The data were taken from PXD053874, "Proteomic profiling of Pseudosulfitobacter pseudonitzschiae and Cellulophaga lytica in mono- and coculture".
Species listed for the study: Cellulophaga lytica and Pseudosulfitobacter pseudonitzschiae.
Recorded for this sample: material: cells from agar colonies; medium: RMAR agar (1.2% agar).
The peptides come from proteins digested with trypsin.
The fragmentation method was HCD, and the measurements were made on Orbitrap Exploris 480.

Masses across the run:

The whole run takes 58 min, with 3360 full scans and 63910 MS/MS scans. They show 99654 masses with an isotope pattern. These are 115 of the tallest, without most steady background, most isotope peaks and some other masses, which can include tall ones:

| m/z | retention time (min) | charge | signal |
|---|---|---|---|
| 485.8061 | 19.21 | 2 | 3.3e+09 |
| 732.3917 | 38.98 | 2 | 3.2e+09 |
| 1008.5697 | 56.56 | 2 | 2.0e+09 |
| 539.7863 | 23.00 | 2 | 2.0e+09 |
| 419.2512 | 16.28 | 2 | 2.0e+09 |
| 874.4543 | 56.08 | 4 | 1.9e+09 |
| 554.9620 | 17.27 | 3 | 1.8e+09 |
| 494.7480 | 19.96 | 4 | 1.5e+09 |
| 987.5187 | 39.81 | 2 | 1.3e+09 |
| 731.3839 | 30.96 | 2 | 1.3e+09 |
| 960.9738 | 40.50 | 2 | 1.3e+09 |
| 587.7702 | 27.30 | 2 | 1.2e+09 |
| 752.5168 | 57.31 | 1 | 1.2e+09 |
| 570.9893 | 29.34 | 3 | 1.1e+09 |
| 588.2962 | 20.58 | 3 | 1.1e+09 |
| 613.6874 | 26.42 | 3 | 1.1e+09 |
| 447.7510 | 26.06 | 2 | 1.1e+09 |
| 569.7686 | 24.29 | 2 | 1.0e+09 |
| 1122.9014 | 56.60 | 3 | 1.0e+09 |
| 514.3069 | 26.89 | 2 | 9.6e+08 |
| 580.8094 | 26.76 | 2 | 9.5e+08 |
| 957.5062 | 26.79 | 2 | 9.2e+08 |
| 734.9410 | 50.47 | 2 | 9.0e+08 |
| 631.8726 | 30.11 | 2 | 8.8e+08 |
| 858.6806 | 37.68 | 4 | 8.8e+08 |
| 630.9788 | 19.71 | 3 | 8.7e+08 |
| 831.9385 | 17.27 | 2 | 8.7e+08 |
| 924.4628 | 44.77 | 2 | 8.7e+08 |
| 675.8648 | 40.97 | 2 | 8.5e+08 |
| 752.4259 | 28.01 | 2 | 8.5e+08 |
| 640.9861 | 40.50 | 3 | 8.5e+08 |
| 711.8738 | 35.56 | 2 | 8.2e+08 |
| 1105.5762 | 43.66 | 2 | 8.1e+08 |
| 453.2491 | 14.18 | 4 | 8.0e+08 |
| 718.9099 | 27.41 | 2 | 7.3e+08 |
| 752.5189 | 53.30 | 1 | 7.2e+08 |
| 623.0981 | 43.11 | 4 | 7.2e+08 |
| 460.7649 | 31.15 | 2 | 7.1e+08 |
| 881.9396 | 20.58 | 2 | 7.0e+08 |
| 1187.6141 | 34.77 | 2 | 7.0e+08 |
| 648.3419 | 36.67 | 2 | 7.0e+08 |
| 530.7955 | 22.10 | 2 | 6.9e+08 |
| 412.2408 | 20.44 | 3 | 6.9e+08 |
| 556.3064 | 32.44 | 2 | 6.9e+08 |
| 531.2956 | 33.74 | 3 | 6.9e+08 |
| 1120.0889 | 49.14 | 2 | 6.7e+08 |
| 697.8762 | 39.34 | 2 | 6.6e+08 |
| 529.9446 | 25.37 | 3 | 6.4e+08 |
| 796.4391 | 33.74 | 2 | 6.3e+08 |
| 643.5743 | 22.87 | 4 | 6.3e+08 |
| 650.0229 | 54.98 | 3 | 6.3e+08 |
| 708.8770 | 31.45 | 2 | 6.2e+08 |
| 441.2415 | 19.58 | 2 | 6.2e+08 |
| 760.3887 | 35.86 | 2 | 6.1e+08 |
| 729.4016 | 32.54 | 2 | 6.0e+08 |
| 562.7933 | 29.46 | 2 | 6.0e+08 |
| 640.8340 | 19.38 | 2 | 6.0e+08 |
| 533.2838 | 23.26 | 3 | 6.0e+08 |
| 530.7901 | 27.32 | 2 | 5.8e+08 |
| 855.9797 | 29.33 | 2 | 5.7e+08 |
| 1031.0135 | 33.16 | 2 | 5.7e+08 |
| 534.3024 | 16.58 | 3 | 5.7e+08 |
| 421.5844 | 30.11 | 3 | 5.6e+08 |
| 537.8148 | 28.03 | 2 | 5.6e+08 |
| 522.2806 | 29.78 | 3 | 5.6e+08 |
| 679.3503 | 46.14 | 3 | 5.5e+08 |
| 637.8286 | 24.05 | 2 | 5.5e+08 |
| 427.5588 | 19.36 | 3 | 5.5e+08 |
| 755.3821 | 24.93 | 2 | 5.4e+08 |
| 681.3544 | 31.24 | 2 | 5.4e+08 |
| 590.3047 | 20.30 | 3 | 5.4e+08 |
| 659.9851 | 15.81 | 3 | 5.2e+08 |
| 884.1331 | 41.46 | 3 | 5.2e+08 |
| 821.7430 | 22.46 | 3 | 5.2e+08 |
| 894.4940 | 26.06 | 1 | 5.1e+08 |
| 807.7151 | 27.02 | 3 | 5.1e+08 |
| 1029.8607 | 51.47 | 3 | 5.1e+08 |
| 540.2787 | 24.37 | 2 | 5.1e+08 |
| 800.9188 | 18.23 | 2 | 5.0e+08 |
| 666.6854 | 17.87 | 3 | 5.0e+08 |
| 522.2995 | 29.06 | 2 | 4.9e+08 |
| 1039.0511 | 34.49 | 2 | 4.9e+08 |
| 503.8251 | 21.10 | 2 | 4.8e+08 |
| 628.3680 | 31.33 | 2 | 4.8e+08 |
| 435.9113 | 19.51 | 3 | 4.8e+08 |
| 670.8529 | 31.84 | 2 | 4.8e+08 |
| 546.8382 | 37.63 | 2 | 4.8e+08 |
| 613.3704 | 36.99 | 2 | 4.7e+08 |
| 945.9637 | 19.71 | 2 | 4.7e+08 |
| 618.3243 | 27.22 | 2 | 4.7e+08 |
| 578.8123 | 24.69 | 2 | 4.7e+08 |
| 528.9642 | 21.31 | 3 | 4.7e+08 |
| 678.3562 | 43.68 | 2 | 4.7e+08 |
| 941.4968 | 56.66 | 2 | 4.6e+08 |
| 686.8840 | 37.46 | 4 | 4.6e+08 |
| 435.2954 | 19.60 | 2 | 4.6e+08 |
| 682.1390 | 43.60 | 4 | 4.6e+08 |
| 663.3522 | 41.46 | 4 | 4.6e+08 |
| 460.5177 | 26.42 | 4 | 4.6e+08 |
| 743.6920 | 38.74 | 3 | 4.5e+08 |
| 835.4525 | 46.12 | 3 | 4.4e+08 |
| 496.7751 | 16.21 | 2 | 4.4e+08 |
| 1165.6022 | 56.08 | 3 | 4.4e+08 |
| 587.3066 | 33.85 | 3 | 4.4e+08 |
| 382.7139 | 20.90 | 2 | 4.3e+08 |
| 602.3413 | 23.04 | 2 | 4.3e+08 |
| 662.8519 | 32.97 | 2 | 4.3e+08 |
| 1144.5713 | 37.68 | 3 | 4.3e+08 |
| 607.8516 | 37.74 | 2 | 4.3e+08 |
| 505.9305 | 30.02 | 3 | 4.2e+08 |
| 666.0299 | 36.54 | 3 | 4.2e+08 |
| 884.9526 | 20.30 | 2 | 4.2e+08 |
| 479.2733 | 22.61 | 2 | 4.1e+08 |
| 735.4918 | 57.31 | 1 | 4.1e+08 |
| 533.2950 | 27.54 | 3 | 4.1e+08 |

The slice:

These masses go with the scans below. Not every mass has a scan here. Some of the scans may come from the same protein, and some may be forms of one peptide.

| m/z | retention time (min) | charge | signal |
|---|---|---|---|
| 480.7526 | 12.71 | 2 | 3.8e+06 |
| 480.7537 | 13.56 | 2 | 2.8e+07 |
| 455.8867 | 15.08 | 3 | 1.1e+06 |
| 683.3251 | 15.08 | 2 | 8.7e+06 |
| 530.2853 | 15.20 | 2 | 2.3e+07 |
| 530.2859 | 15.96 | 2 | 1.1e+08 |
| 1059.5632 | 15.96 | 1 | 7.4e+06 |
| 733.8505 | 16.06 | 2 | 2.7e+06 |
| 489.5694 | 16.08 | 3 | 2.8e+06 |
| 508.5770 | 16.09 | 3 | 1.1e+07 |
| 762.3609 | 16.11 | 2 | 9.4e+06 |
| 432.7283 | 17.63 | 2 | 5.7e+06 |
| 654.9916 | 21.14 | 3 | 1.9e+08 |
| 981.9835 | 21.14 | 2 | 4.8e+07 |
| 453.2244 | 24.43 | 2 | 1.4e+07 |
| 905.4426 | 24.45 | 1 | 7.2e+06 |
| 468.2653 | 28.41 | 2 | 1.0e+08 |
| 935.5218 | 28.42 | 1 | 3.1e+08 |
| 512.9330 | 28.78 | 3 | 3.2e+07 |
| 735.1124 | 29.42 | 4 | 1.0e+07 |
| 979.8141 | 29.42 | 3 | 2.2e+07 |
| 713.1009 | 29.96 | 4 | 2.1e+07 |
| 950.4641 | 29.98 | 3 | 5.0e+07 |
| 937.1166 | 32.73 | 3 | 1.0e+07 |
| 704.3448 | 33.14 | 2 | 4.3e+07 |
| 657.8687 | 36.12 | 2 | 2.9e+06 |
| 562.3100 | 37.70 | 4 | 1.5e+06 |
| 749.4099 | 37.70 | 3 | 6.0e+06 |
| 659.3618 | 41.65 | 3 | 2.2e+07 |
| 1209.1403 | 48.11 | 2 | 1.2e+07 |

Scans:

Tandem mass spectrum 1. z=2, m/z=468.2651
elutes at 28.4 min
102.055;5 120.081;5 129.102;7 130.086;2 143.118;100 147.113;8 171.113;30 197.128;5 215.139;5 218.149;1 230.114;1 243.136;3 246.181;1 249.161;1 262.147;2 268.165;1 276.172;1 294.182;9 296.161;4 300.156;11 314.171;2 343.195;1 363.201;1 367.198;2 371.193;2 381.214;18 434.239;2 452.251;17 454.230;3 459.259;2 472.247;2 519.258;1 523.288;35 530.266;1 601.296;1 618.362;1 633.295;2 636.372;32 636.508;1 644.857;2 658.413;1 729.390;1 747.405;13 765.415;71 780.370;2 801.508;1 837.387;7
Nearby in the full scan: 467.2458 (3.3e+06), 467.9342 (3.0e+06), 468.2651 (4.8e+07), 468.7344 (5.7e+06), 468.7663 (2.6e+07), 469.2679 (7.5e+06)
Assignments:
147.11,y1
294.18,y2
381.21,y3
452.25,y4
523.29,y5
262.15,y5(2+)
636.37,y6
765.42,y7
171.11,b2
300.16,b3
129.10,y1-H2O
130.09,y1-NH3
276.17,y2-H2O
363.20,y3-H2O
434.24,y4-H2O
618.36,y6-H2O
747.41,y7-H2O
143.12,a2
459.26,precursor-H2O(2+)
215.14,int IE-CO
230.11,int AAS
243.14,int IE
296.16,int ELA-H2O
314.17,int ELA
102.06,imm. E
120.08,imm. F
First choice: GIELAASFK
Assignment confidence: 99%
Source protein: TonB-dependent receptor plug (Celly_2491, F0RI27)
Likely co-fragmented peptide: VGFNWDAK (2+), giving y2 218.15, y4 519.26, y5 633.30, y6 780.37, y7 837.39

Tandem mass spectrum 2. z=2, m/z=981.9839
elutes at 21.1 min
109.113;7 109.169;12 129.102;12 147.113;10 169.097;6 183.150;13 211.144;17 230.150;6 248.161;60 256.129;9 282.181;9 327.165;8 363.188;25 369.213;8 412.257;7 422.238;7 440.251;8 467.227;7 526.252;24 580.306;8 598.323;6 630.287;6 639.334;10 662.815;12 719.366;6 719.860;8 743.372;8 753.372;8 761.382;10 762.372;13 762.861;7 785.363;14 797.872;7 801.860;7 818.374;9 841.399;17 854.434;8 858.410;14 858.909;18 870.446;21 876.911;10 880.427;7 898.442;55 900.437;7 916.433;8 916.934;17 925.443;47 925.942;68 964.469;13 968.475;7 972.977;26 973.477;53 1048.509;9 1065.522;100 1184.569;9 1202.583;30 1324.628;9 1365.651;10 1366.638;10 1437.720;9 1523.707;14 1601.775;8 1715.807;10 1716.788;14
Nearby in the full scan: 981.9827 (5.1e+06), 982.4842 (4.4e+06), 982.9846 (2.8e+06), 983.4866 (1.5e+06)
Assignments:
147.11,y1
248.16,y2
363.19,y3
526.25,y4
639.33,y5
753.37,y6
854.43,y7
968.48,y8
1065.52,y9
1202.58,y10
1365.65,y11
1523.71,y13
762.37,y13(2+)
797.87,y14(2+)
841.40,y15(2+)
876.91,y16(2+)
925.44,y17(2+)
211.14,b2
282.18,b3
369.21,b4
440.25,b5
598.32,b7
761.38,b8
898.44,b9
1324.63,b13
662.82,b13(2+)
1437.72,b14
719.37,b14(2+)
1715.81,b16
858.41,b16(2+)
129.10,y1-H2O
230.15,y2-H2O
1048.51,y9-NH3
1184.57,y10-H2O
916.43,y17-H2O(2+)
916.93,y17-NH3(2+)
422.24,b5-H2O
580.31,b7-H2O
743.37,b8-H2O
880.43,b9-H2O
183.15,a2
412.26,a5
870.45,a9
972.98,precursor-H2O(2+)
973.48,precursor-NH3(2+)
169.10,int PA
256.13,int PAS
327.17,int PASA
858.91,b16(2+) iso1
925.94,y17(2+) iso1
First choice: LPASAGTYHPNTNLYDTK
Assignment confidence: 99%
Source protein: TonB-dependent receptor plug (Celly_2491, F0RI27)

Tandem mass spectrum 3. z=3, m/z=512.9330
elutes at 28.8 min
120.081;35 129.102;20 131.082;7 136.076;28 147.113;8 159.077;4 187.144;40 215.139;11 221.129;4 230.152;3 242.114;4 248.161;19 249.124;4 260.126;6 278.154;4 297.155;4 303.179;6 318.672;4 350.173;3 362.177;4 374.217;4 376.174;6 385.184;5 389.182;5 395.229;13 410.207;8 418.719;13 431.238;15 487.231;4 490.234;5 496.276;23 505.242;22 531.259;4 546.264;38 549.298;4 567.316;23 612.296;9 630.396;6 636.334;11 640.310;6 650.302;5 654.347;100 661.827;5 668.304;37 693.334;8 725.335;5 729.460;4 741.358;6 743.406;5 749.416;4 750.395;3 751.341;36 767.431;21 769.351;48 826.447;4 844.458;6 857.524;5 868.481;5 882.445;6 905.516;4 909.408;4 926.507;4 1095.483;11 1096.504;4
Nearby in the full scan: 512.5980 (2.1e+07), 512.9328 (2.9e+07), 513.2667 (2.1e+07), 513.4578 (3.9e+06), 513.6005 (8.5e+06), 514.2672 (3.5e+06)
Assignments:
147.11,y1
248.16,y2
395.23,y3
496.28,y4
567.32,y5
654.35,y6
767.43,y7
868.48,y8
505.24,b5
668.30,b6
769.35,b7
385.18,b7(2+)
882.45,b8
129.10,y1-H2O
230.15,y2-H2O
549.30,y5-H2O
636.33,y6-H2O
318.67,y6-H2O(2+)
749.42,y7-H2O
750.40,y7-NH3
487.23,b5-H2O
650.30,b6-H2O
751.34,b7-H2O
376.17,b7-H2O(2+)
640.31,a6
741.36,a7
131.08,int SA-CO
159.08,int SA
187.14,int TI-CO
215.14,int TI
221.13,int TF-CO
242.11,int SAT-H2O
249.12,int TF
260.13,int SAT
350.17,int TFT
120.08,imm. F
136.08,imm. Y
First choice: KGDFGYTISATFTK via the M+1 peak
Assignment confidence: 99%
Source protein: TonB-dependent receptor plug (Celly_2491, F0RI27)

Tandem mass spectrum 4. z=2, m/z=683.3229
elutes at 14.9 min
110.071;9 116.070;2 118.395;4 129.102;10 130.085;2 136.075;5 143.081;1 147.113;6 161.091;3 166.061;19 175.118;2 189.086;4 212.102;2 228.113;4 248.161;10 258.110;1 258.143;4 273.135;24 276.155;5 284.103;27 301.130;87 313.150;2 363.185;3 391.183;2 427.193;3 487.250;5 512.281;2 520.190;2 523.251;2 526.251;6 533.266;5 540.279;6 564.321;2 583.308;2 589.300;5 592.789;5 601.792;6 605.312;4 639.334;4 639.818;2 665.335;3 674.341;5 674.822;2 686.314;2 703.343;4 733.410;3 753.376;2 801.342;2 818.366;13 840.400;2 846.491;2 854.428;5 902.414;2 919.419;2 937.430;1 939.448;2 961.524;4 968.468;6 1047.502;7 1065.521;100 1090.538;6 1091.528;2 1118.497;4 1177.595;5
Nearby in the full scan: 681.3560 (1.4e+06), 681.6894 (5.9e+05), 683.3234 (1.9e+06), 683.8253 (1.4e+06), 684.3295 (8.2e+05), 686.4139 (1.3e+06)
Against scan 2, this peptide measures about 597.32 Da lighter. The peaks in common include scan 2's y2, y3, y4, y5, y6, y7, y8 and y9. Shifted by that mass: that scan's b14 to 840.40 (b7 here), b16 to 1118.50 (b9 here).
Assignments:
147.11,y1
248.16,y2
363.19,y3
526.25,y4
639.33,y5
753.38,y6
854.43,y7
968.47,y8
1065.52,y9
533.27,y9(2+)
601.79,y10(2+)
301.13,b2
840.40,b7
1118.50,b9
129.10,y1-H2O
130.09,y1-NH3
1047.50,y9-H2O
592.79,y10-H2O(2+)
273.14,a2
212.10,int PN
313.15,int PNT
427.19,int PNTN
540.28,int PNTNL
703.34,int PNTNLY
110.07,imm. H
136.08,imm. Y
First choice: YHPNTNLYDTK
Assignment confidence: 90%
Source protein: TonB-dependent receptor plug (Celly_2491, F0RI27)

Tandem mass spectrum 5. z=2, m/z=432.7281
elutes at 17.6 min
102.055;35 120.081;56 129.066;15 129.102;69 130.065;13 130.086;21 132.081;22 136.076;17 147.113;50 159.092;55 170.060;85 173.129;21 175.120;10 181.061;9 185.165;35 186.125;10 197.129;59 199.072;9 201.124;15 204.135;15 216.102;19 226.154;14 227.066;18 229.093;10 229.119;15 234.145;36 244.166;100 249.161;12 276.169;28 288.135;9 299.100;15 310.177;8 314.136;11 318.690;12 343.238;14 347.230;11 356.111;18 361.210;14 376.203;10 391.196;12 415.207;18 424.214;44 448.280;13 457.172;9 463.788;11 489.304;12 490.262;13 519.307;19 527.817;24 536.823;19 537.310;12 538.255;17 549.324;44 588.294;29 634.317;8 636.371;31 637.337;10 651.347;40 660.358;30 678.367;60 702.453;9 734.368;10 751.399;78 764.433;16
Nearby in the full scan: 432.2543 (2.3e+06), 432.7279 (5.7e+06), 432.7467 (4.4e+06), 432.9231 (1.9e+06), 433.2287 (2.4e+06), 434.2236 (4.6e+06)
Assignments:
147.11,y1
234.15,y2
347.23,y3
448.28,y4
549.32,y5
678.37,y6
129.10,y1-H2O
130.09,y1-NH3
660.36,y6-H2O
288.14,a2
424.21,precursor-NH3(2+)
102.06,imm. E
159.09,imm. W
First choice: WETTISK
Assignment confidence: 99%
Source protein: TonB-dependent receptor plug (Celly_2491, F0RI27)
Likely co-fragmented peptide: IDFKVDK (2+), giving b2 229.12, y3 361.21, y4 489.30, y5 636.37, y6 751.40

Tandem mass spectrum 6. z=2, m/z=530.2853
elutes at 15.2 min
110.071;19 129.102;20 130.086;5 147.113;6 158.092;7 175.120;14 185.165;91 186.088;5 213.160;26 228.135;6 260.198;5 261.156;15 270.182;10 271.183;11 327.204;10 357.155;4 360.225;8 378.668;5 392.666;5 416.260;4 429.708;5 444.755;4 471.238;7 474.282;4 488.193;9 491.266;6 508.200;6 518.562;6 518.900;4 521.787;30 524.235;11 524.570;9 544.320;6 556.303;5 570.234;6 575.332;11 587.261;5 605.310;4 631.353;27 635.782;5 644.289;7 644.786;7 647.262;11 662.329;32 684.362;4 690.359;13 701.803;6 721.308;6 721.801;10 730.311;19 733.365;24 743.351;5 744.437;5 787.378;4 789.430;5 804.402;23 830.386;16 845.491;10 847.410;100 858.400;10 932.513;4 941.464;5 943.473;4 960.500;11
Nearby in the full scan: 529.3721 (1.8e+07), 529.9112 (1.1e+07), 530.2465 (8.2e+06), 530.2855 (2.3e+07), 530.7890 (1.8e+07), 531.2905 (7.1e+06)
Assignments:
147.11,y1
261.16,y2
360.23,y3
491.27,y4
605.31,y5
662.33,y6
733.37,y7
847.41,y8
960.50,y9
213.16,b2
327.20,b3
129.10,y1-H2O
130.09,y1-NH3
830.39,y8-NH3
943.47,y9-NH3
185.17,a2
158.09,int NA-CO
186.09,int NA
228.14,int IN
357.16,int NAGN
First choice: VINAGNMVNK
Assignment confidence: 99%
Source protein: TonB-dependent receptor plug (Celly_2491, F0RI27)
Likely co-fragmented peptide: KGDSGSDHNDTWLR (3+), giving y1 175.12, y3 474.28, y4 575.33, b7 647.26, y5 690.36, y6 804.40, y7 941.46

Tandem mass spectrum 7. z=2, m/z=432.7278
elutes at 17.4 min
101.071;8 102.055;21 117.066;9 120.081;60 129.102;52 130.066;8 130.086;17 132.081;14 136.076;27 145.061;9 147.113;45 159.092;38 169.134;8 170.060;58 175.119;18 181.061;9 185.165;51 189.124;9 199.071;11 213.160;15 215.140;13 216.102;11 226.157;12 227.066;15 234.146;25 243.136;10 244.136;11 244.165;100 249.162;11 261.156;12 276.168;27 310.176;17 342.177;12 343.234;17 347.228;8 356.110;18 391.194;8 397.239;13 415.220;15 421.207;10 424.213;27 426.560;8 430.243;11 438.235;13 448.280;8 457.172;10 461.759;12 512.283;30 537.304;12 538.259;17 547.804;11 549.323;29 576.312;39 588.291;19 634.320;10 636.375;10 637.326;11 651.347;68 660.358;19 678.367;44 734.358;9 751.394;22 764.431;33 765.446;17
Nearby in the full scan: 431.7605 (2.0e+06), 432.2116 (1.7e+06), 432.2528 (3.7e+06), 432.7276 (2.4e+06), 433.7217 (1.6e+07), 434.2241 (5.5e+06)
The same precursor as scan 5 and at about the same time. Shared peaks include scan 5's y1, y2, y3, y4, y5 and y6.
Assignments:
147.11,y1
234.15,y2
347.23,y3
448.28,y4
549.32,y5
678.37,y6
129.10,y1-H2O
130.09,y1-NH3
660.36,y6-H2O
424.21,precursor-NH3(2+)
102.06,imm. E
159.09,imm. W
First choice: WETTISK
Assignment confidence: 99%
Source protein: TonB-dependent receptor plug (Celly_2491, F0RI27)

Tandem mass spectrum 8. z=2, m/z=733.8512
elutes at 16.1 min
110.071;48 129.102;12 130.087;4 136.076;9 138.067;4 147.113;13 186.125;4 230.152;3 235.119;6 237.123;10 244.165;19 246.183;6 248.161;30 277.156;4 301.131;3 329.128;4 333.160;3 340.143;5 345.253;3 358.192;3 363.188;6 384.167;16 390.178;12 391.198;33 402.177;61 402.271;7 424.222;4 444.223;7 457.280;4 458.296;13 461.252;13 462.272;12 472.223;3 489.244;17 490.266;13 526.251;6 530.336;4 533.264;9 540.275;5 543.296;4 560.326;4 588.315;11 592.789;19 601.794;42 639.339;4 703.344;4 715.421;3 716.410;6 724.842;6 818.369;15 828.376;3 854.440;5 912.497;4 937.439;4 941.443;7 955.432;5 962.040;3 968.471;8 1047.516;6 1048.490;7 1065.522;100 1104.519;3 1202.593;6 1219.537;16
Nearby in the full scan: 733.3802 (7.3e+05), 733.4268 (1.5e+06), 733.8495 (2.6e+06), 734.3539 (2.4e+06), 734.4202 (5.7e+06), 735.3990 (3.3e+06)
Against scan 4, this peptide measures about 101.06 Da heavier. Shared peaks include that scan's y2, y3, y4, y5, y8, y9, y9(2+) and y10(2+). Shifted by that mass: that scan's b2 to 402.18 (b3 here), b7 to 941.44 (b8 here), b9 to 1219.54 (b10 here).
Assignments:
147.11,y1
248.16,y2
363.19,y3
526.25,y4
639.34,y5
968.47,y8
1065.52,y9
533.26,y9(2+)
1202.59,y10
601.79,y10(2+)
402.18,b3
941.44,b8
1104.52,b9
1219.54,b10
129.10,y1-H2O
130.09,y1-NH3
230.15,y2-H2O
1047.52,y9-H2O
1048.49,y9-NH3
592.79,y10-H2O(2+)
384.17,b3-H2O
237.12,a2
724.84,precursor-H2O(2+)
235.12,int HP
277.16,int LY
301.13,int YH
391.20,int NLY
540.28,int PNTNL
703.34,int PNTNLY
110.07,imm. H
136.08,imm. Y
First choice: TYHPNTNLYDTK
Assignment confidence: 99%
Source protein: TonB-dependent receptor plug (Celly_2491, F0RI27)

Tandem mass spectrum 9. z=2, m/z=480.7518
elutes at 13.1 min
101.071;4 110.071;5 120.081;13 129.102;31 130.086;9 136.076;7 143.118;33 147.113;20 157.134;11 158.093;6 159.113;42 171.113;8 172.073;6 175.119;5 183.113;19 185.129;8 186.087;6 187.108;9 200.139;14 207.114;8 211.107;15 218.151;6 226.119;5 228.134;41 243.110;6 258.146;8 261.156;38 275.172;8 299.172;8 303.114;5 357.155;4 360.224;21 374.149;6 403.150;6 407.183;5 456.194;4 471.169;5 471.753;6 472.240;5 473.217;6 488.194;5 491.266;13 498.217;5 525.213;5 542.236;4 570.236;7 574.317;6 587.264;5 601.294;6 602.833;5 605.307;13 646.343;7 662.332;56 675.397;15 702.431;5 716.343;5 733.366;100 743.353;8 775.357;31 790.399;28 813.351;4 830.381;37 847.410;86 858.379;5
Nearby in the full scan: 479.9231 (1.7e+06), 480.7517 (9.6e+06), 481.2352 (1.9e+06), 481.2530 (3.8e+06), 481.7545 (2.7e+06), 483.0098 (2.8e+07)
Relative to scan 6, the neutral mass is about 99.07 Da lighter. The peaks in common include scan 6's y1, y2, y3, y4, y5, y6, y7 and y8. Shifted by that mass: that scan's b3 to 228.13 (b2 here).
Assignments:
147.11,y1
261.16,y2
360.22,y3
491.27,y4
605.31,y5
662.33,y6
733.37,y7
847.41,y8
228.13,b2
299.17,b3
129.10,y1-H2O
130.09,y1-NH3
716.34,y7-NH3
830.38,y8-NH3
211.11,b2-NH3
200.14,a2
472.24,precursor-NH3(2+)
158.09,int NA-CO
172.07,int GN
186.09,int NA
243.11,int NAG
303.11,int GNM
374.15,int AGNM
First choice: INAGNMVNK
Assignment confidence: 99%
Source protein: TonB-dependent receptor plug (Celly_2491, F0RI27)

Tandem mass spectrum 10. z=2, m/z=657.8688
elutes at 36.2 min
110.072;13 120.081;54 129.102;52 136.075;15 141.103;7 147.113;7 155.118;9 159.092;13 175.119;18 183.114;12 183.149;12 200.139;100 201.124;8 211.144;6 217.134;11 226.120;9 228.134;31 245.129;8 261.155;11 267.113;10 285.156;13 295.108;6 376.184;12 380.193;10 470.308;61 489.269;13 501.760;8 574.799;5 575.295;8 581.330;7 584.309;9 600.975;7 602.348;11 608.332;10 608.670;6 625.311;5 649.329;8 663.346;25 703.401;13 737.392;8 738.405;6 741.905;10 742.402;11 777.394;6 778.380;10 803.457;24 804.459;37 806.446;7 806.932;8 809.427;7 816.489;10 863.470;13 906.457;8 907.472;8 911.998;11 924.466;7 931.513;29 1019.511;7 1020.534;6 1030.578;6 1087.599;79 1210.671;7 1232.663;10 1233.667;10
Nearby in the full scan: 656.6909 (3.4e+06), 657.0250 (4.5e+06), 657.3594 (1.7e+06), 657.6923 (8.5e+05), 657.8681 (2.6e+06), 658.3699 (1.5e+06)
Assignments:
147.11,y1
261.16,y2
376.18,y3
489.27,y4
602.35,y5
703.40,y6
816.49,y7
931.51,y8
1030.58,y9
1087.60,y10
228.13,b2
285.16,b3
129.10,y1-H2O
809.43,b8-NH3
200.14,a2
First choice: NIGVDLTLLDNK
Assignment confidence: 99%
Source protein: TonB-dependent receptor plug (Celly_2491, F0RI27)

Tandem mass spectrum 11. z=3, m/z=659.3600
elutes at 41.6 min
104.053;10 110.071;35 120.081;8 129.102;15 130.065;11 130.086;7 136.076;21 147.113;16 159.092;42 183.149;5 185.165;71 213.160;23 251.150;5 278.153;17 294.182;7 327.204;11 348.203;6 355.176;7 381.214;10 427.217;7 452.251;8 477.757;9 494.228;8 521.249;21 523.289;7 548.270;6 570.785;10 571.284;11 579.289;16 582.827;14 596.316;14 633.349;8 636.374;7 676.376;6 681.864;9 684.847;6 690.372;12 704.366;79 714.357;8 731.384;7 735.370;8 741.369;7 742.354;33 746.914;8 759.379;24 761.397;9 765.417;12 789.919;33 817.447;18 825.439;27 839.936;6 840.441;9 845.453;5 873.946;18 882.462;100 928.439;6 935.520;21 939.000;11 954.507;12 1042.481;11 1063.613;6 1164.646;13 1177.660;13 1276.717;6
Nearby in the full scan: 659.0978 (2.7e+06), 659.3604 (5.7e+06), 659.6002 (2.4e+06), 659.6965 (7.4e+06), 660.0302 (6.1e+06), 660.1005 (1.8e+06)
Compared with scan 6, the neutral mass is about 916.50 Da heavier. Recurring here: scan 6's b2, b3 and y1. Shifted by that mass: that scan's y2 to 1177.66 (y11 here), y3 to 1276.72 (y12 here).
Assignments:
147.11,y1
294.18,y2
381.21,y3
452.25,y4
523.29,y5
636.37,y6
765.42,y7
935.52,y9
1063.61,y10
1177.66,y11
1276.72,y12
789.92,y15(2+)
825.44,y16(2+)
882.46,y17(2+)
939.00,y18(2+)
213.16,b2
327.20,b3
129.10,y1-H2O
130.09,y1-NH3
873.95,y17-NH3(2+)
185.17,a2
104.05,imm. M
120.08,imm. F
First choice: VINAGNMVNKGIELAASFK
Assignment confidence: 99%
Source protein: TonB-dependent receptor plug (Celly_2491, F0RI27)

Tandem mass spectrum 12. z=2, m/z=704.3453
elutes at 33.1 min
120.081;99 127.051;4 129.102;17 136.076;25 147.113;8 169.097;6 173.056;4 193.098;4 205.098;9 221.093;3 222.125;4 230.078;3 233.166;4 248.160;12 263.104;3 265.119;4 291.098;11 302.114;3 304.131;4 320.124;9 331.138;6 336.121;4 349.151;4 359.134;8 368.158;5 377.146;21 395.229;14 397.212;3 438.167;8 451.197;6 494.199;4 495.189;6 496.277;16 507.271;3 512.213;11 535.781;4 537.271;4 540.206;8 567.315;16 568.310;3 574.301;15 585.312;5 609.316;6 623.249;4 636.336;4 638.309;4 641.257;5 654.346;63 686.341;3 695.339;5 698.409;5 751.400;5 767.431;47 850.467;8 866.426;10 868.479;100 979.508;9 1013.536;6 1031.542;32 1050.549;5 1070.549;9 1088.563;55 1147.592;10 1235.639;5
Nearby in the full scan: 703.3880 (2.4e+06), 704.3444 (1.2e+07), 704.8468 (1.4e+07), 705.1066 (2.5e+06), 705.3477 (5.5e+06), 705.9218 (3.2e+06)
Assignments:
147.11,y1
248.16,y2
395.23,y3
496.28,y4
567.32,y5
654.35,y6
767.43,y7
868.48,y8
1031.54,y9
1088.56,y10
1235.64,y11
173.06,b2
320.12,b3
377.15,b4
540.21,b5
641.26,b6
129.10,y1-H2O
636.34,y6-H2O
850.47,y8-H2O
1013.54,y9-H2O
507.27,y9-H2O(2+)
1070.55,y10-H2O
535.78,y10-H2O(2+)
609.32,y11-H2O(2+)
302.11,b3-H2O
359.13,b4-H2O
623.25,b6-H2O
349.15,a4
512.21,a5
695.34,precursor-H2O(2+)
193.10,int GY-CO
205.10,int FG
221.09,int GY
263.10,int DF
265.12,int YT
368.16,int FGY
120.08,imm. F
136.08,imm. Y
First choice: GDFGYTISATFTK
Assignment confidence: 99%
Source protein: TonB-dependent receptor plug (Celly_2491, F0RI27)
Likely co-fragmented peptide: IFPAIDLTSSSTR (2+), giving y6 638.31, y7 751.40, y8 866.43, y9 979.51, y10 1050.55, y11 1147.59

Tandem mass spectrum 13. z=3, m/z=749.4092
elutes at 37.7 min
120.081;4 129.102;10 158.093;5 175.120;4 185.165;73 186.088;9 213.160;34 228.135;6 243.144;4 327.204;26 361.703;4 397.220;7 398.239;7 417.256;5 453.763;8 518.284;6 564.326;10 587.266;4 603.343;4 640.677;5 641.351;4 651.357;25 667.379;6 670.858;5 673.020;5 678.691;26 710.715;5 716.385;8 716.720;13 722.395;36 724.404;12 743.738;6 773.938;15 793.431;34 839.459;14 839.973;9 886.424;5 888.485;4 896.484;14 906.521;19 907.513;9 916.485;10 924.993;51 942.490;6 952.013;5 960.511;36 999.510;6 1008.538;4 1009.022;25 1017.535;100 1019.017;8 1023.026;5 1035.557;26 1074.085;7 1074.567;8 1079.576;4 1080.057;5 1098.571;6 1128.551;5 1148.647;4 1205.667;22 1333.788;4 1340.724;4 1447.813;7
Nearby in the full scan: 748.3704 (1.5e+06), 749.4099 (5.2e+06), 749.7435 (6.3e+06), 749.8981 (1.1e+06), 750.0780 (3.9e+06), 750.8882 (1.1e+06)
Relative to scan 11, the neutral mass is about 270.15 Da heavier. Shared peaks include scan 11's b2 and b3. Moved by the same mass: that scan's y1 to 417.26 (y3 here), y2 to 564.33 (y4 here), y3 to 651.36 (y5 here), y4 to 722.40 (y6 here), y5 to 793.43 (y7 here).
Assignments:
175.12,y1
417.26,y3
564.33,y4
651.36,y5
722.40,y6
361.70,y6(2+)
793.43,y7
397.22,y7(2+)
906.52,y8
453.76,y8(2+)
1035.56,y9
518.28,y9(2+)
1148.65,y10
1205.67,y11
603.34,y11(2+)
667.38,y12(2+)
1447.81,y13
724.40,y13(2+)
773.94,y14(2+)
839.46,y15(2+)
896.48,y16(2+)
924.99,y17(2+)
960.51,y18(2+)
640.68,y18(3+)
1017.54,y19(2+)
678.69,y19(3+)
1074.09,y20(2+)
716.39,y20(3+)
213.16,b2
327.20,b3
398.24,b4
1098.57,b11
670.86,b13(2+)
158.09,y1-NH3
916.49,y17-NH3(2+)
952.01,y18-NH3(2+)
1008.54,y19-H2O(2+)
1009.02,y19-NH3(2+)
185.17,a2
743.74,precursor-NH3(3+)
186.09,int NA
228.14,int IN
243.14,int NK
120.08,imm. F
716.72,y20(3+) iso1
First choice: VINAGNMVNKGIELAASFKNR
Assignment confidence: 99%
Source protein: TonB-dependent receptor plug (Celly_2491, F0RI27)

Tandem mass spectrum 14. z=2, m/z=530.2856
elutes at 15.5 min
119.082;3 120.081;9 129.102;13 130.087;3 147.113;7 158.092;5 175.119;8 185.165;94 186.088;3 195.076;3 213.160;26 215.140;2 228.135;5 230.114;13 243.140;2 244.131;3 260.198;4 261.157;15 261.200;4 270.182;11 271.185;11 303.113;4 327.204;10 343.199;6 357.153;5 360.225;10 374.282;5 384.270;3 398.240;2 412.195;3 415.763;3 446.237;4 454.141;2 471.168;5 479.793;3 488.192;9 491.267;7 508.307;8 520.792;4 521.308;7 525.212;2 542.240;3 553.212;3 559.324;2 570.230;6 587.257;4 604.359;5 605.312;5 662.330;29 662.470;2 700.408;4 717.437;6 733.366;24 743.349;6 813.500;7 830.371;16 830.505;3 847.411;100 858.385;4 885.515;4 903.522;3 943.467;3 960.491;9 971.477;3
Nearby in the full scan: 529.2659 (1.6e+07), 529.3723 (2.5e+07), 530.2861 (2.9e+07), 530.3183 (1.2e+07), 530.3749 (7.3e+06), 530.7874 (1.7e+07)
Same precursor as scan 6 and at about the same time. Recurring here: scan 6's y2, y3, y4, y5, y6, y7, y8 and y9.
Assignments:
147.11,y1
261.16,y2
360.23,y3
491.27,y4
605.31,y5
662.33,y6
733.37,y7
847.41,y8
960.49,y9
213.16,b2
327.20,b3
398.24,b4
129.10,y1-H2O
130.09,y1-NH3
244.13,y2-NH3
343.20,y3-NH3
943.47,y9-NH3
185.17,a2
158.09,int NA-CO
186.09,int NA
228.14,int IN
303.11,int GNM
357.15,int NAGN
First choice: VINAGNMVNK
Assignment confidence: 99%
Source protein: TonB-dependent receptor plug (Celly_2491, F0RI27)

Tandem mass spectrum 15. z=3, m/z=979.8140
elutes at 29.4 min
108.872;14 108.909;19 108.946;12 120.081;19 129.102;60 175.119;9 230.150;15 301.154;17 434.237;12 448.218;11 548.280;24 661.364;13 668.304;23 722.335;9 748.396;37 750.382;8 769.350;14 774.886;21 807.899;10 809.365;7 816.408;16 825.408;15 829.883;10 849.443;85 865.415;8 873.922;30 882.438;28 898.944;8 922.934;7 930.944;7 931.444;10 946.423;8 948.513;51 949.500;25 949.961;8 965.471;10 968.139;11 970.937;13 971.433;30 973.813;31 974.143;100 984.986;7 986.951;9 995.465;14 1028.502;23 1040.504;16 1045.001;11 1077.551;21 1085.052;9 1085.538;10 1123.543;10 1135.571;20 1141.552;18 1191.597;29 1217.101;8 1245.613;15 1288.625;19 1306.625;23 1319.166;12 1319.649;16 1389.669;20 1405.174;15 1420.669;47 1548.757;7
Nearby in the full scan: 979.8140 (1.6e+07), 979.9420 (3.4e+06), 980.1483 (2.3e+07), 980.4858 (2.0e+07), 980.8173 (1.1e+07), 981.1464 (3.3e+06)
Assignments:
175.12,y1
434.24,y4
548.28,y5
661.36,y6
748.40,y7
849.44,y8
948.51,y9
1077.55,y10
1191.60,y11
1306.63,y12
1420.67,y13
1548.76,y14
774.89,y14(2+)
825.41,y15(2+)
898.94,y16(2+)
984.99,y18(2+)
1028.50,y19(2+)
1085.05,y20(2+)
1135.57,y21(2+)
1217.10,y22(2+)
1245.61,y23(2+)
1405.17,y26(2+)
301.15,b3
448.22,b4
668.30,b6
769.35,b7
882.44,b8
1040.50,b10
1141.55,b11
1288.63,b12
1389.67,b13
816.41,b15(2+)
873.92,b16(2+)
930.94,b17(2+)
995.47,b18(2+)
1045.00,b19(2+)
865.42,b8-NH3
1123.54,b11-H2O
750.38,b14-H2O(2+)
807.90,b15-NH3(2+)
986.95,b18-NH3(2+)
973.81,precursor-H2O(3+)
974.14,precursor-NH3(3+)
230.15,int TK
120.08,imm. F
931.44,b17(2+) iso1
First choice: KGDFGYTISATFTKNDNEVTSLNGTTR
Assignment confidence: 99%
Source protein: TonB-dependent receptor plug (Celly_2491, F0RI27)

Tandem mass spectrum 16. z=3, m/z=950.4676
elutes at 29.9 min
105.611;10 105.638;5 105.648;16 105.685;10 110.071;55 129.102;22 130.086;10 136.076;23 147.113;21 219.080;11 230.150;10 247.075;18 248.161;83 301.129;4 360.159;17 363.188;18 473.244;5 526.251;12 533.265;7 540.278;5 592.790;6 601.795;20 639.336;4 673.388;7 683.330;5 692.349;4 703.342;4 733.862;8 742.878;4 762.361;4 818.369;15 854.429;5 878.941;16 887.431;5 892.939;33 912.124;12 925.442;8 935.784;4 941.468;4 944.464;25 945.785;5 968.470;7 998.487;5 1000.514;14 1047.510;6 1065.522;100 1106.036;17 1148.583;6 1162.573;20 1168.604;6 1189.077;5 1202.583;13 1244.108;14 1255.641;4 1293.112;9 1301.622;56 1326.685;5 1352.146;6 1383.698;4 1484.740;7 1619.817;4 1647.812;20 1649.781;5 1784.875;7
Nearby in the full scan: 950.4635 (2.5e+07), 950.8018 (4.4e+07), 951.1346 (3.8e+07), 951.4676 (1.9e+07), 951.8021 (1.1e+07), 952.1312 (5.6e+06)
Relative to scan 2, the neutral mass is about 886.43 Da heavier. Shared peaks include that scan's y4, y5, y7, y8, y9, y10, y13(2+) and y17(2+). Shifted by that mass: that scan's b3 to 1168.60 (b10 here), b4 to 1255.64 (b11 here), b5 to 1326.69 (b12 here), b7 to 1484.74 (b14 here), b8 to 1647.81 (b15 here).
Assignments:
147.11,y1
248.16,y2
363.19,y3
526.25,y4
639.34,y5
854.43,y7
968.47,y8
1065.52,y9
533.27,y9(2+)
1202.58,y10
601.80,y10(2+)
683.33,y11(2+)
762.36,y13(2+)
925.44,y17(2+)
1189.08,y21(2+)
912.12,y24(3+)
247.08,b2
360.16,b3
473.24,b4
887.43,b7
1000.51,b8
1168.60,b10
1255.64,b11
1326.69,b12
1383.70,b13
692.35,b13(2+)
1484.74,b14
742.88,b14(2+)
1647.81,b15
1784.88,b16
892.94,b16(2+)
941.47,b17(2+)
998.49,b18(2+)
1106.04,b20(2+)
1162.57,b21(2+)
1244.11,b22(2+)
1301.62,b23(2+)
1352.15,b24(2+)
129.10,y1-H2O
130.09,y1-NH3
230.15,y2-H2O
1047.51,y9-H2O
592.79,y10-H2O(2+)
540.28,b9-H2O(2+)
1293.11,b23-NH3(2+)
219.08,a2
1619.82,a15
944.46,precursor-H2O(3+)
301.13,int YH
703.34,int PNTNLY
110.07,imm. H
136.08,imm. Y
First choice: DMLLEERLPASAGTYHPNTNLYDTK
Assignment confidence: 99%
Source protein: TonB-dependent receptor plug (Celly_2491, F0RI27)

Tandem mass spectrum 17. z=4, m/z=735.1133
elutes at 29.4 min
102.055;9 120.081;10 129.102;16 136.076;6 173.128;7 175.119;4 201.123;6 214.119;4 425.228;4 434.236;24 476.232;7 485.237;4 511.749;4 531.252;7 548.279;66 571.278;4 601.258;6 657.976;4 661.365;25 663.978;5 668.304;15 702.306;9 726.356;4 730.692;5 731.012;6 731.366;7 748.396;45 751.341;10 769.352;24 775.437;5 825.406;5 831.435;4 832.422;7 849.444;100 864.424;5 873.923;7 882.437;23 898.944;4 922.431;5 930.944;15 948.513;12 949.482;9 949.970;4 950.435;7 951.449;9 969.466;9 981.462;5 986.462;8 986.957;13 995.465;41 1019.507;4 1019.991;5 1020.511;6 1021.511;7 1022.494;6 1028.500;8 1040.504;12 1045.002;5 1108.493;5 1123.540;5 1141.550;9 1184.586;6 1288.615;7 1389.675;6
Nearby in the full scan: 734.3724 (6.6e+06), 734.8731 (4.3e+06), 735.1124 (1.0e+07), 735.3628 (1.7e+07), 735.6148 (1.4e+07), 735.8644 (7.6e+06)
Same neutral mass as scan 15, in a different charge state and at about the same time. Recurring here: that scan's y5, y6, y7, y8, y9, y15(2+), y16(2+) and y19(2+).
Assignments:
175.12,y1
434.24,y4
548.28,y5
661.37,y6
748.40,y7
849.44,y8
425.23,y8(2+)
948.51,y9
825.41,y15(2+)
898.94,y16(2+)
1028.50,y19(2+)
668.30,b6
769.35,b7
882.44,b8
969.47,b9
485.24,b9(2+)
1040.50,b10
1141.55,b11
571.28,b11(2+)
1288.62,b12
1389.68,b13
873.92,b16(2+)
930.94,b17(2+)
995.47,b18(2+)
663.98,b18(3+)
1045.00,b19(2+)
531.25,y5-NH3
731.37,y7-NH3
831.44,y8-H2O
832.42,y8-NH3
1019.99,y19-NH3(2+)
751.34,b7-H2O
864.42,b8-H2O
951.45,b9-H2O
476.23,b9-H2O(2+)
1022.49,b10-H2O
511.75,b10-H2O(2+)
1123.54,b11-H2O
922.43,b17-NH3(2+)
986.46,b18-H2O(2+)
986.96,b18-NH3(2+)
173.13,int IS-CO
201.12,int IS
102.06,imm. E
120.08,imm. F
136.08,imm. Y
First choice: KGDFGYTISATFTKNDNEVTSLNGTTR
Assignment confidence: 99%
Source protein: TonB-dependent receptor plug (Celly_2491, F0RI27)

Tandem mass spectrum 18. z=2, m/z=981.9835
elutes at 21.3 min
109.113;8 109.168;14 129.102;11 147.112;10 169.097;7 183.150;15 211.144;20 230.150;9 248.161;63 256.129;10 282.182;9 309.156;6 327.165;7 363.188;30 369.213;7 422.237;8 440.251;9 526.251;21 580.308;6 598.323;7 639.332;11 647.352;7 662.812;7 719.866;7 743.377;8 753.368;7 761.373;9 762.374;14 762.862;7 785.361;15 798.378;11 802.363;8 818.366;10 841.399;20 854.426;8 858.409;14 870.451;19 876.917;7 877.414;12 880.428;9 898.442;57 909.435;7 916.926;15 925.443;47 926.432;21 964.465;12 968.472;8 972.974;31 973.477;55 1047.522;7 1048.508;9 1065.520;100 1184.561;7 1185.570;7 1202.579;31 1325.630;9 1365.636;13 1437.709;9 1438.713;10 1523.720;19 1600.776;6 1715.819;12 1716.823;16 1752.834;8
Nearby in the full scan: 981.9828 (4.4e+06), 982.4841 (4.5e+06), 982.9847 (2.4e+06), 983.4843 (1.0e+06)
Same precursor as scan 2 and at about the same time. The peaks in common include that scan's y9, y10, y11, y13, y13(2+), y15(2+), y16(2+) and y17(2+).
Assignments:
147.11,y1
248.16,y2
363.19,y3
526.25,y4
639.33,y5
753.37,y6
854.43,y7
968.47,y8
1065.52,y9
1202.58,y10
1365.64,y11
1523.72,y13
762.37,y13(2+)
841.40,y15(2+)
1752.83,y16
876.92,y16(2+)
925.44,y17(2+)
211.14,b2
282.18,b3
369.21,b4
440.25,b5
598.32,b7
761.37,b8
898.44,b9
662.81,b13(2+)
1437.71,b14
1600.78,b15
1715.82,b16
858.41,b16(2+)
129.10,y1-H2O
230.15,y2-H2O
1047.52,y9-H2O
1048.51,y9-NH3
1184.56,y10-H2O
1185.57,y10-NH3
916.93,y17-NH3(2+)
422.24,b5-H2O
580.31,b7-H2O
743.38,b8-H2O
880.43,b9-H2O
183.15,a2
870.45,a9
972.97,precursor-H2O(2+)
973.48,precursor-NH3(2+)
169.10,int PA
256.13,int PAS
327.17,int PASA
877.41,y16(2+) iso1
1438.71,b14 iso1
1716.82,b16 iso1
First choice: LPASAGTYHPNTNLYDTK
Assignment confidence: 99%
Source protein: TonB-dependent receptor plug (Celly_2491, F0RI27)

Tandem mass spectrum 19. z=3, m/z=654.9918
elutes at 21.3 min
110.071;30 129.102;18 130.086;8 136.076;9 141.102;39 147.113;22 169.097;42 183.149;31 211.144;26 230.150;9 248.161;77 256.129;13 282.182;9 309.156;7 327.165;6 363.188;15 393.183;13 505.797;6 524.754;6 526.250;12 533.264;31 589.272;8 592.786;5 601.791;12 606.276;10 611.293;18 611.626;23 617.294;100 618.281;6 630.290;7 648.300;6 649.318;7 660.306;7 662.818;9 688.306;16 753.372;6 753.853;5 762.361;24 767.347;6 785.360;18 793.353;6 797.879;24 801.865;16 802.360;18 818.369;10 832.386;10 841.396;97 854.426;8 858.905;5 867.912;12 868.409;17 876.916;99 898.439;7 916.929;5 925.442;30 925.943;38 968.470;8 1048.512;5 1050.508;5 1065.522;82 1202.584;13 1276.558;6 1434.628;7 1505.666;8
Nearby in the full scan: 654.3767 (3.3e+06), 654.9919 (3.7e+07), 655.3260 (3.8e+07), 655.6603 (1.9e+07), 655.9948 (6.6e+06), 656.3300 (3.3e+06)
The same neutral mass as scan 2, in a different charge state and at about the same time. Shared peaks include scan 2's y8, y9, y10, y13(2+), y14(2+), y15(2+), y16(2+) and y17(2+).
Assignments:
147.11,y1
248.16,y2
363.19,y3
526.25,y4
753.37,y6
854.43,y7
968.47,y8
1065.52,y9
533.26,y9(2+)
1202.58,y10
601.79,y10(2+)
762.36,y13(2+)
797.88,y14(2+)
841.40,y15(2+)
876.92,y16(2+)
925.44,y17(2+)
617.29,y17(3+)
211.14,b2
282.18,b3
898.44,b9
662.82,b13(2+)
129.10,y1-H2O
130.09,y1-NH3
230.15,y2-H2O
524.75,y9-NH3(2+)
592.79,y10-H2O(2+)
753.85,y13-NH3(2+)
832.39,y15-H2O(2+)
867.91,y16-H2O(2+)
916.93,y17-NH3(2+)
183.15,a2
649.32,precursor-NH3(3+)
141.10,int PA-CO
169.10,int PA
256.13,int PAS
327.17,int PASA
110.07,imm. H
136.08,imm. Y
868.41,y16-H2O(2+) iso1
925.94,y17(2+) iso1
First choice: LPASAGTYHPNTNLYDTK
Assignment confidence: 99%
Source protein: TonB-dependent receptor plug (Celly_2491, F0RI27)

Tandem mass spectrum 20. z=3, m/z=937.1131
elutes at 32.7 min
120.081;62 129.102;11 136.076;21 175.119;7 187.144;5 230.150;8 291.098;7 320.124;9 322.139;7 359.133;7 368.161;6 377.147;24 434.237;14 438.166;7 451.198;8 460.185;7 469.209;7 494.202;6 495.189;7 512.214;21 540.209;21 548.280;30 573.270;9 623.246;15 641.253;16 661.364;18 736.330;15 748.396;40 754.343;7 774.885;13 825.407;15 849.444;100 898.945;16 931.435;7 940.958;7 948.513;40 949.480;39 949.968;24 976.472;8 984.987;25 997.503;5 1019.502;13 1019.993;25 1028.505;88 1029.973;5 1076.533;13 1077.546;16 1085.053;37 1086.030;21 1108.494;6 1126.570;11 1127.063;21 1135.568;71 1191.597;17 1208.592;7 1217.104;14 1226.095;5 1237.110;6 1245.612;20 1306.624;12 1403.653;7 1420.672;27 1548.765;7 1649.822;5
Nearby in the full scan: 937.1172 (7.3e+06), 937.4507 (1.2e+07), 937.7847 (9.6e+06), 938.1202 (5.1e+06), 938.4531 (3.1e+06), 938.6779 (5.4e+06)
Relative to scan 15, this peptide measures about 128.10 Da lighter. Recurring here: scan 15's y15(2+), y16(2+), y18(2+), y19(2+), y20(2+), y21(2+), y22(2+) and y23(2+). Shifted by that mass: that scan's b4 to 320.12 (b3 here), b6 to 540.21 (b5 here), b7 to 641.25 (b6 here), b8 to 754.34 (b7 here).
Assignments:
175.12,y1
434.24,y4
548.28,y5
661.36,y6
748.40,y7
849.44,y8
948.51,y9
1077.55,y10
1191.60,y11
1306.62,y12
1420.67,y13
1548.77,y14
774.89,y14(2+)
1649.82,y15
825.41,y15(2+)
898.95,y16(2+)
984.99,y18(2+)
1028.51,y19(2+)
1085.05,y20(2+)
1135.57,y21(2+)
1217.10,y22(2+)
1245.61,y23(2+)
320.12,b3
377.15,b4
540.21,b5
641.25,b6
754.34,b7
1403.65,y13-NH3
940.96,y17-NH3(2+)
976.47,y18-NH3(2+)
1019.50,y19-H2O(2+)
1019.99,y19-NH3(2+)
1076.53,y20-NH3(2+)
1126.57,y21-H2O(2+)
1127.06,y21-NH3(2+)
1208.59,y22-NH3(2+)
359.13,b4-H2O
623.25,b6-H2O
736.33,b7-H2O
512.21,a5
931.44,precursor-NH3(3+)
230.15,int TK
322.14,int GYT
368.16,int FGY
469.21,int FGYT
120.08,imm. F
136.08,imm. Y
First choice: GDFGYTISATFTKNDNEVTSLNGTTR
Assignment confidence: 99%
Source protein: TonB-dependent receptor plug (Celly_2491, F0RI27)

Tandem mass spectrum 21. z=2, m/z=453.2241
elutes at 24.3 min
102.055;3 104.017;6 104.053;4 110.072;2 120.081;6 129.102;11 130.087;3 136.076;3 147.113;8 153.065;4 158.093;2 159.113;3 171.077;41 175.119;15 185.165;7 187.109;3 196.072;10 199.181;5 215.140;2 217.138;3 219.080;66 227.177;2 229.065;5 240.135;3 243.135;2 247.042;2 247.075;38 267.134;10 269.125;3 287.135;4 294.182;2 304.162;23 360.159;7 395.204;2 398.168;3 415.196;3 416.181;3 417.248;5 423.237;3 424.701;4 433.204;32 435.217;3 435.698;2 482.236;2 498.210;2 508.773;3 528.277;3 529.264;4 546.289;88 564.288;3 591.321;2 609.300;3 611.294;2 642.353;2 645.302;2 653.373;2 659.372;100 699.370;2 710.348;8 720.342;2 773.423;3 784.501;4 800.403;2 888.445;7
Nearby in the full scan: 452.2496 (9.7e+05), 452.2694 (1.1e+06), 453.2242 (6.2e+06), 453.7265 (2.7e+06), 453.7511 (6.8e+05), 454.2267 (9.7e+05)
Assignments:
175.12,y1
304.16,y2
433.20,y3
546.29,y4
659.37,y5
247.08,b2
360.16,b3
158.09,y1-NH3
287.14,y2-NH3
415.20,y3-H2O
416.18,y3-NH3
528.28,y4-H2O
529.26,y4-NH3
642.35,y5-NH3
229.07,b2-H2O
219.08,a2
199.18,int LL-CO
215.14,int LE-CO
227.18,int LL
243.14,int LE
102.06,imm. E
104.05,imm. M
First choice: DMLLEER
Assignment confidence: 99%
Source protein: TonB-dependent receptor plug (Celly_2491, F0RI27)

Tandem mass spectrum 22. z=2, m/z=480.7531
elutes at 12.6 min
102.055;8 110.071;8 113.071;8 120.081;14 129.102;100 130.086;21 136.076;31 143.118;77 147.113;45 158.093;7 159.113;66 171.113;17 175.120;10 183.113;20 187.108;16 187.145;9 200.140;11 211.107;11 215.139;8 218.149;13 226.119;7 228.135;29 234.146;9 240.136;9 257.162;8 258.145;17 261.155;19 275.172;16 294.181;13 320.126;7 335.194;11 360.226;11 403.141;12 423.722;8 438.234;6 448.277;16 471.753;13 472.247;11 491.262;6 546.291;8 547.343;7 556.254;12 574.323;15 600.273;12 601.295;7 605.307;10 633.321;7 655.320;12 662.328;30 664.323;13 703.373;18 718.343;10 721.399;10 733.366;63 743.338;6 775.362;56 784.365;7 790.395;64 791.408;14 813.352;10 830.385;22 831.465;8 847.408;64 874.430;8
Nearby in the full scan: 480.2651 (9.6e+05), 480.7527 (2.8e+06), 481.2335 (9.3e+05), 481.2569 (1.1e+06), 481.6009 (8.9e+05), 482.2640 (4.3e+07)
Same precursor as scan 9. Recurring here: that scan's y1, y2, y3, y4, y5, y6, y7 and y8.
Assignments:
147.11,y1
261.16,y2
360.23,y3
491.26,y4
605.31,y5
662.33,y6
733.37,y7
847.41,y8
228.14,b2
129.10,y1-H2O
130.09,y1-NH3
830.39,y8-NH3
211.11,b2-NH3
200.14,a2
First choice: INAGNMVNK
Assignment confidence: 99%
Source protein: TonB-dependent receptor plug (Celly_2491, F0RI27)

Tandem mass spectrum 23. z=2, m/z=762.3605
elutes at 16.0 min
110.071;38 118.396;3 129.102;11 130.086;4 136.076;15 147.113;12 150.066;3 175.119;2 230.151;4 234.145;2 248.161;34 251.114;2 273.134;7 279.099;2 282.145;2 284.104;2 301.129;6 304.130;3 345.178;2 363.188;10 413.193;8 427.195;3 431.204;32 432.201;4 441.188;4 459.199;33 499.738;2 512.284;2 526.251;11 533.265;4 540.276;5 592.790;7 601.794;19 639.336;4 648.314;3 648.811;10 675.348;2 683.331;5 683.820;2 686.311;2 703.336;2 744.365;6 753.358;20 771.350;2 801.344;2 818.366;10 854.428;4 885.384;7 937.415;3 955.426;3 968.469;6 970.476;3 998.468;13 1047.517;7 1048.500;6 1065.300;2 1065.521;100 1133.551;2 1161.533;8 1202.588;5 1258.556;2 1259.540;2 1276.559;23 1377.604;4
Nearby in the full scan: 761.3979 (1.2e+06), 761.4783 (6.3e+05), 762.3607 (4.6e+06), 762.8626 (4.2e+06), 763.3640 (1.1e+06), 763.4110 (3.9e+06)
Relative to scan 8, the neutral mass is about 57.02 Da heavier. Recurring here: scan 8's y3, y4, y5, y8, y9, y9(2+), y10 and y10(2+). Shifted by that mass: scan 8's b3 to 459.20 (b4 here), b8 to 998.47 (b9 here), b9 to 1161.53 (b10 here), b10 to 1276.56 (b11 here).
Assignments:
147.11,y1
248.16,y2
363.19,y3
526.25,y4
639.34,y5
854.43,y7
968.47,y8
1065.52,y9
533.27,y9(2+)
1202.59,y10
601.79,y10(2+)
683.33,y11(2+)
459.20,b4
771.35,b7
885.38,b8
998.47,b9
499.74,b9(2+)
1161.53,b10
1276.56,b11
1377.60,b12
129.10,y1-H2O
130.09,y1-NH3
230.15,y2-H2O
345.18,y3-H2O
1047.52,y9-H2O
1048.50,y9-NH3
592.79,y10-H2O(2+)
304.13,b3-H2O
441.19,b4-H2O
1258.56,b11-H2O
1259.54,b11-NH3
431.20,a4
970.48,a9
753.36,precursor-H2O(2+)
273.13,int YH-CO
279.10,int YD
301.13,int YH
427.20,int PNTN
540.28,int PNTNL
110.07,imm. H
136.08,imm. Y
First choice: GTYHPNTNLYDTK
Assignment confidence: 99%
Source protein: TonB-dependent receptor plug (Celly_2491, F0RI27)

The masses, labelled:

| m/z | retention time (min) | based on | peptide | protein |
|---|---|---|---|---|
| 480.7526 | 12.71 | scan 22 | INAGNMVNK | TonB-dependent receptor plug (F0RI27) |
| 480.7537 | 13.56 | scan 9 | INAGNMVNK | TonB-dependent receptor plug (F0RI27) |
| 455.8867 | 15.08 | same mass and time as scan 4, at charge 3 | YHPNTNLYDTK | TonB-dependent receptor plug (F0RI27) |
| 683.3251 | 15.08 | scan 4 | YHPNTNLYDTK | TonB-dependent receptor plug (F0RI27) |
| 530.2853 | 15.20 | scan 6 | VINAGNMVNK | TonB-dependent receptor plug (F0RI27) |
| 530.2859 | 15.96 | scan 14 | VINAGNMVNK | TonB-dependent receptor plug (F0RI27) |
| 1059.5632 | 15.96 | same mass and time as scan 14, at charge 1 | VINAGNMVNK | TonB-dependent receptor plug (F0RI27) |
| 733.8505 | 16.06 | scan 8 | TYHPNTNLYDTK | TonB-dependent receptor plug (F0RI27) |
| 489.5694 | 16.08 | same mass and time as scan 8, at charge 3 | TYHPNTNLYDTK | TonB-dependent receptor plug (F0RI27) |
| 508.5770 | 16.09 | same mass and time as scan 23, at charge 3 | GTYHPNTNLYDTK | TonB-dependent receptor plug (F0RI27) |
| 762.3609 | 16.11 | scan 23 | GTYHPNTNLYDTK | TonB-dependent receptor plug (F0RI27) |
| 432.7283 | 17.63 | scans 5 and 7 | WETTISK | TonB-dependent receptor plug (F0RI27) |
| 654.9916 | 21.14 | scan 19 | LPASAGTYHPNTNLYDTK | TonB-dependent receptor plug (F0RI27) |
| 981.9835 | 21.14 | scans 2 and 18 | LPASAGTYHPNTNLYDTK | TonB-dependent receptor plug (F0RI27) |
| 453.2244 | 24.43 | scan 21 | DMLLEER | TonB-dependent receptor plug (F0RI27) |
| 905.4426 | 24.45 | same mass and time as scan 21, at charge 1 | DMLLEER | TonB-dependent receptor plug (F0RI27) |
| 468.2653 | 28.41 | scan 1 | GIELAASFK | TonB-dependent receptor plug (F0RI27) |
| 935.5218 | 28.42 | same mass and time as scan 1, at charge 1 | GIELAASFK | TonB-dependent receptor plug (F0RI27) |
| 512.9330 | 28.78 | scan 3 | KGDFGYTISATFTK via the M+1 peak | TonB-dependent receptor plug (F0RI27) |
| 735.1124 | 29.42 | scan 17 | KGDFGYTISATFTKNDNEVTSLNGTTR | TonB-dependent receptor plug (F0RI27) |
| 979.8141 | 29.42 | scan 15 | KGDFGYTISATFTKNDNEVTSLNGTTR | TonB-dependent receptor plug (F0RI27) |
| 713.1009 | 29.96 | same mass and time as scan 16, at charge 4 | DMLLEERLPASAGTYHPNTNLYDTK | TonB-dependent receptor plug (F0RI27) |
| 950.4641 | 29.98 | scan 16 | DMLLEERLPASAGTYHPNTNLYDTK | TonB-dependent receptor plug (F0RI27) |
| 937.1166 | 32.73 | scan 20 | GDFGYTISATFTKNDNEVTSLNGTTR | TonB-dependent receptor plug (F0RI27) |
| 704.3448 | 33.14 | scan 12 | GDFGYTISATFTK | TonB-dependent receptor plug (F0RI27) |
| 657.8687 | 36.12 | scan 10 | NIGVDLTLLDNK | TonB-dependent receptor plug (F0RI27) |
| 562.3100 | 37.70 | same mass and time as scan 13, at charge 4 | VINAGNMVNKGIELAASFKNR | TonB-dependent receptor plug (F0RI27) |
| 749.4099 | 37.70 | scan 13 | VINAGNMVNKGIELAASFKNR | TonB-dependent receptor plug (F0RI27) |
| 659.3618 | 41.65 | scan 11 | VINAGNMVNKGIELAASFK | TonB-dependent receptor plug (F0RI27) |
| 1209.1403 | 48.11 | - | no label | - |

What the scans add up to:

- Scans 1, 2, 3, 4, 5, 6, 7, 8, 9, 10, 11, 12, 13, 14, 15, 16, 17, 18, 19, 20, 21, 22 and 23: 17 peptides of TonB-dependent receptor plug (Celly_2491, F0RI27). These scans cover residues 679-697, 711-756 and 759-785 of its 1027 residues.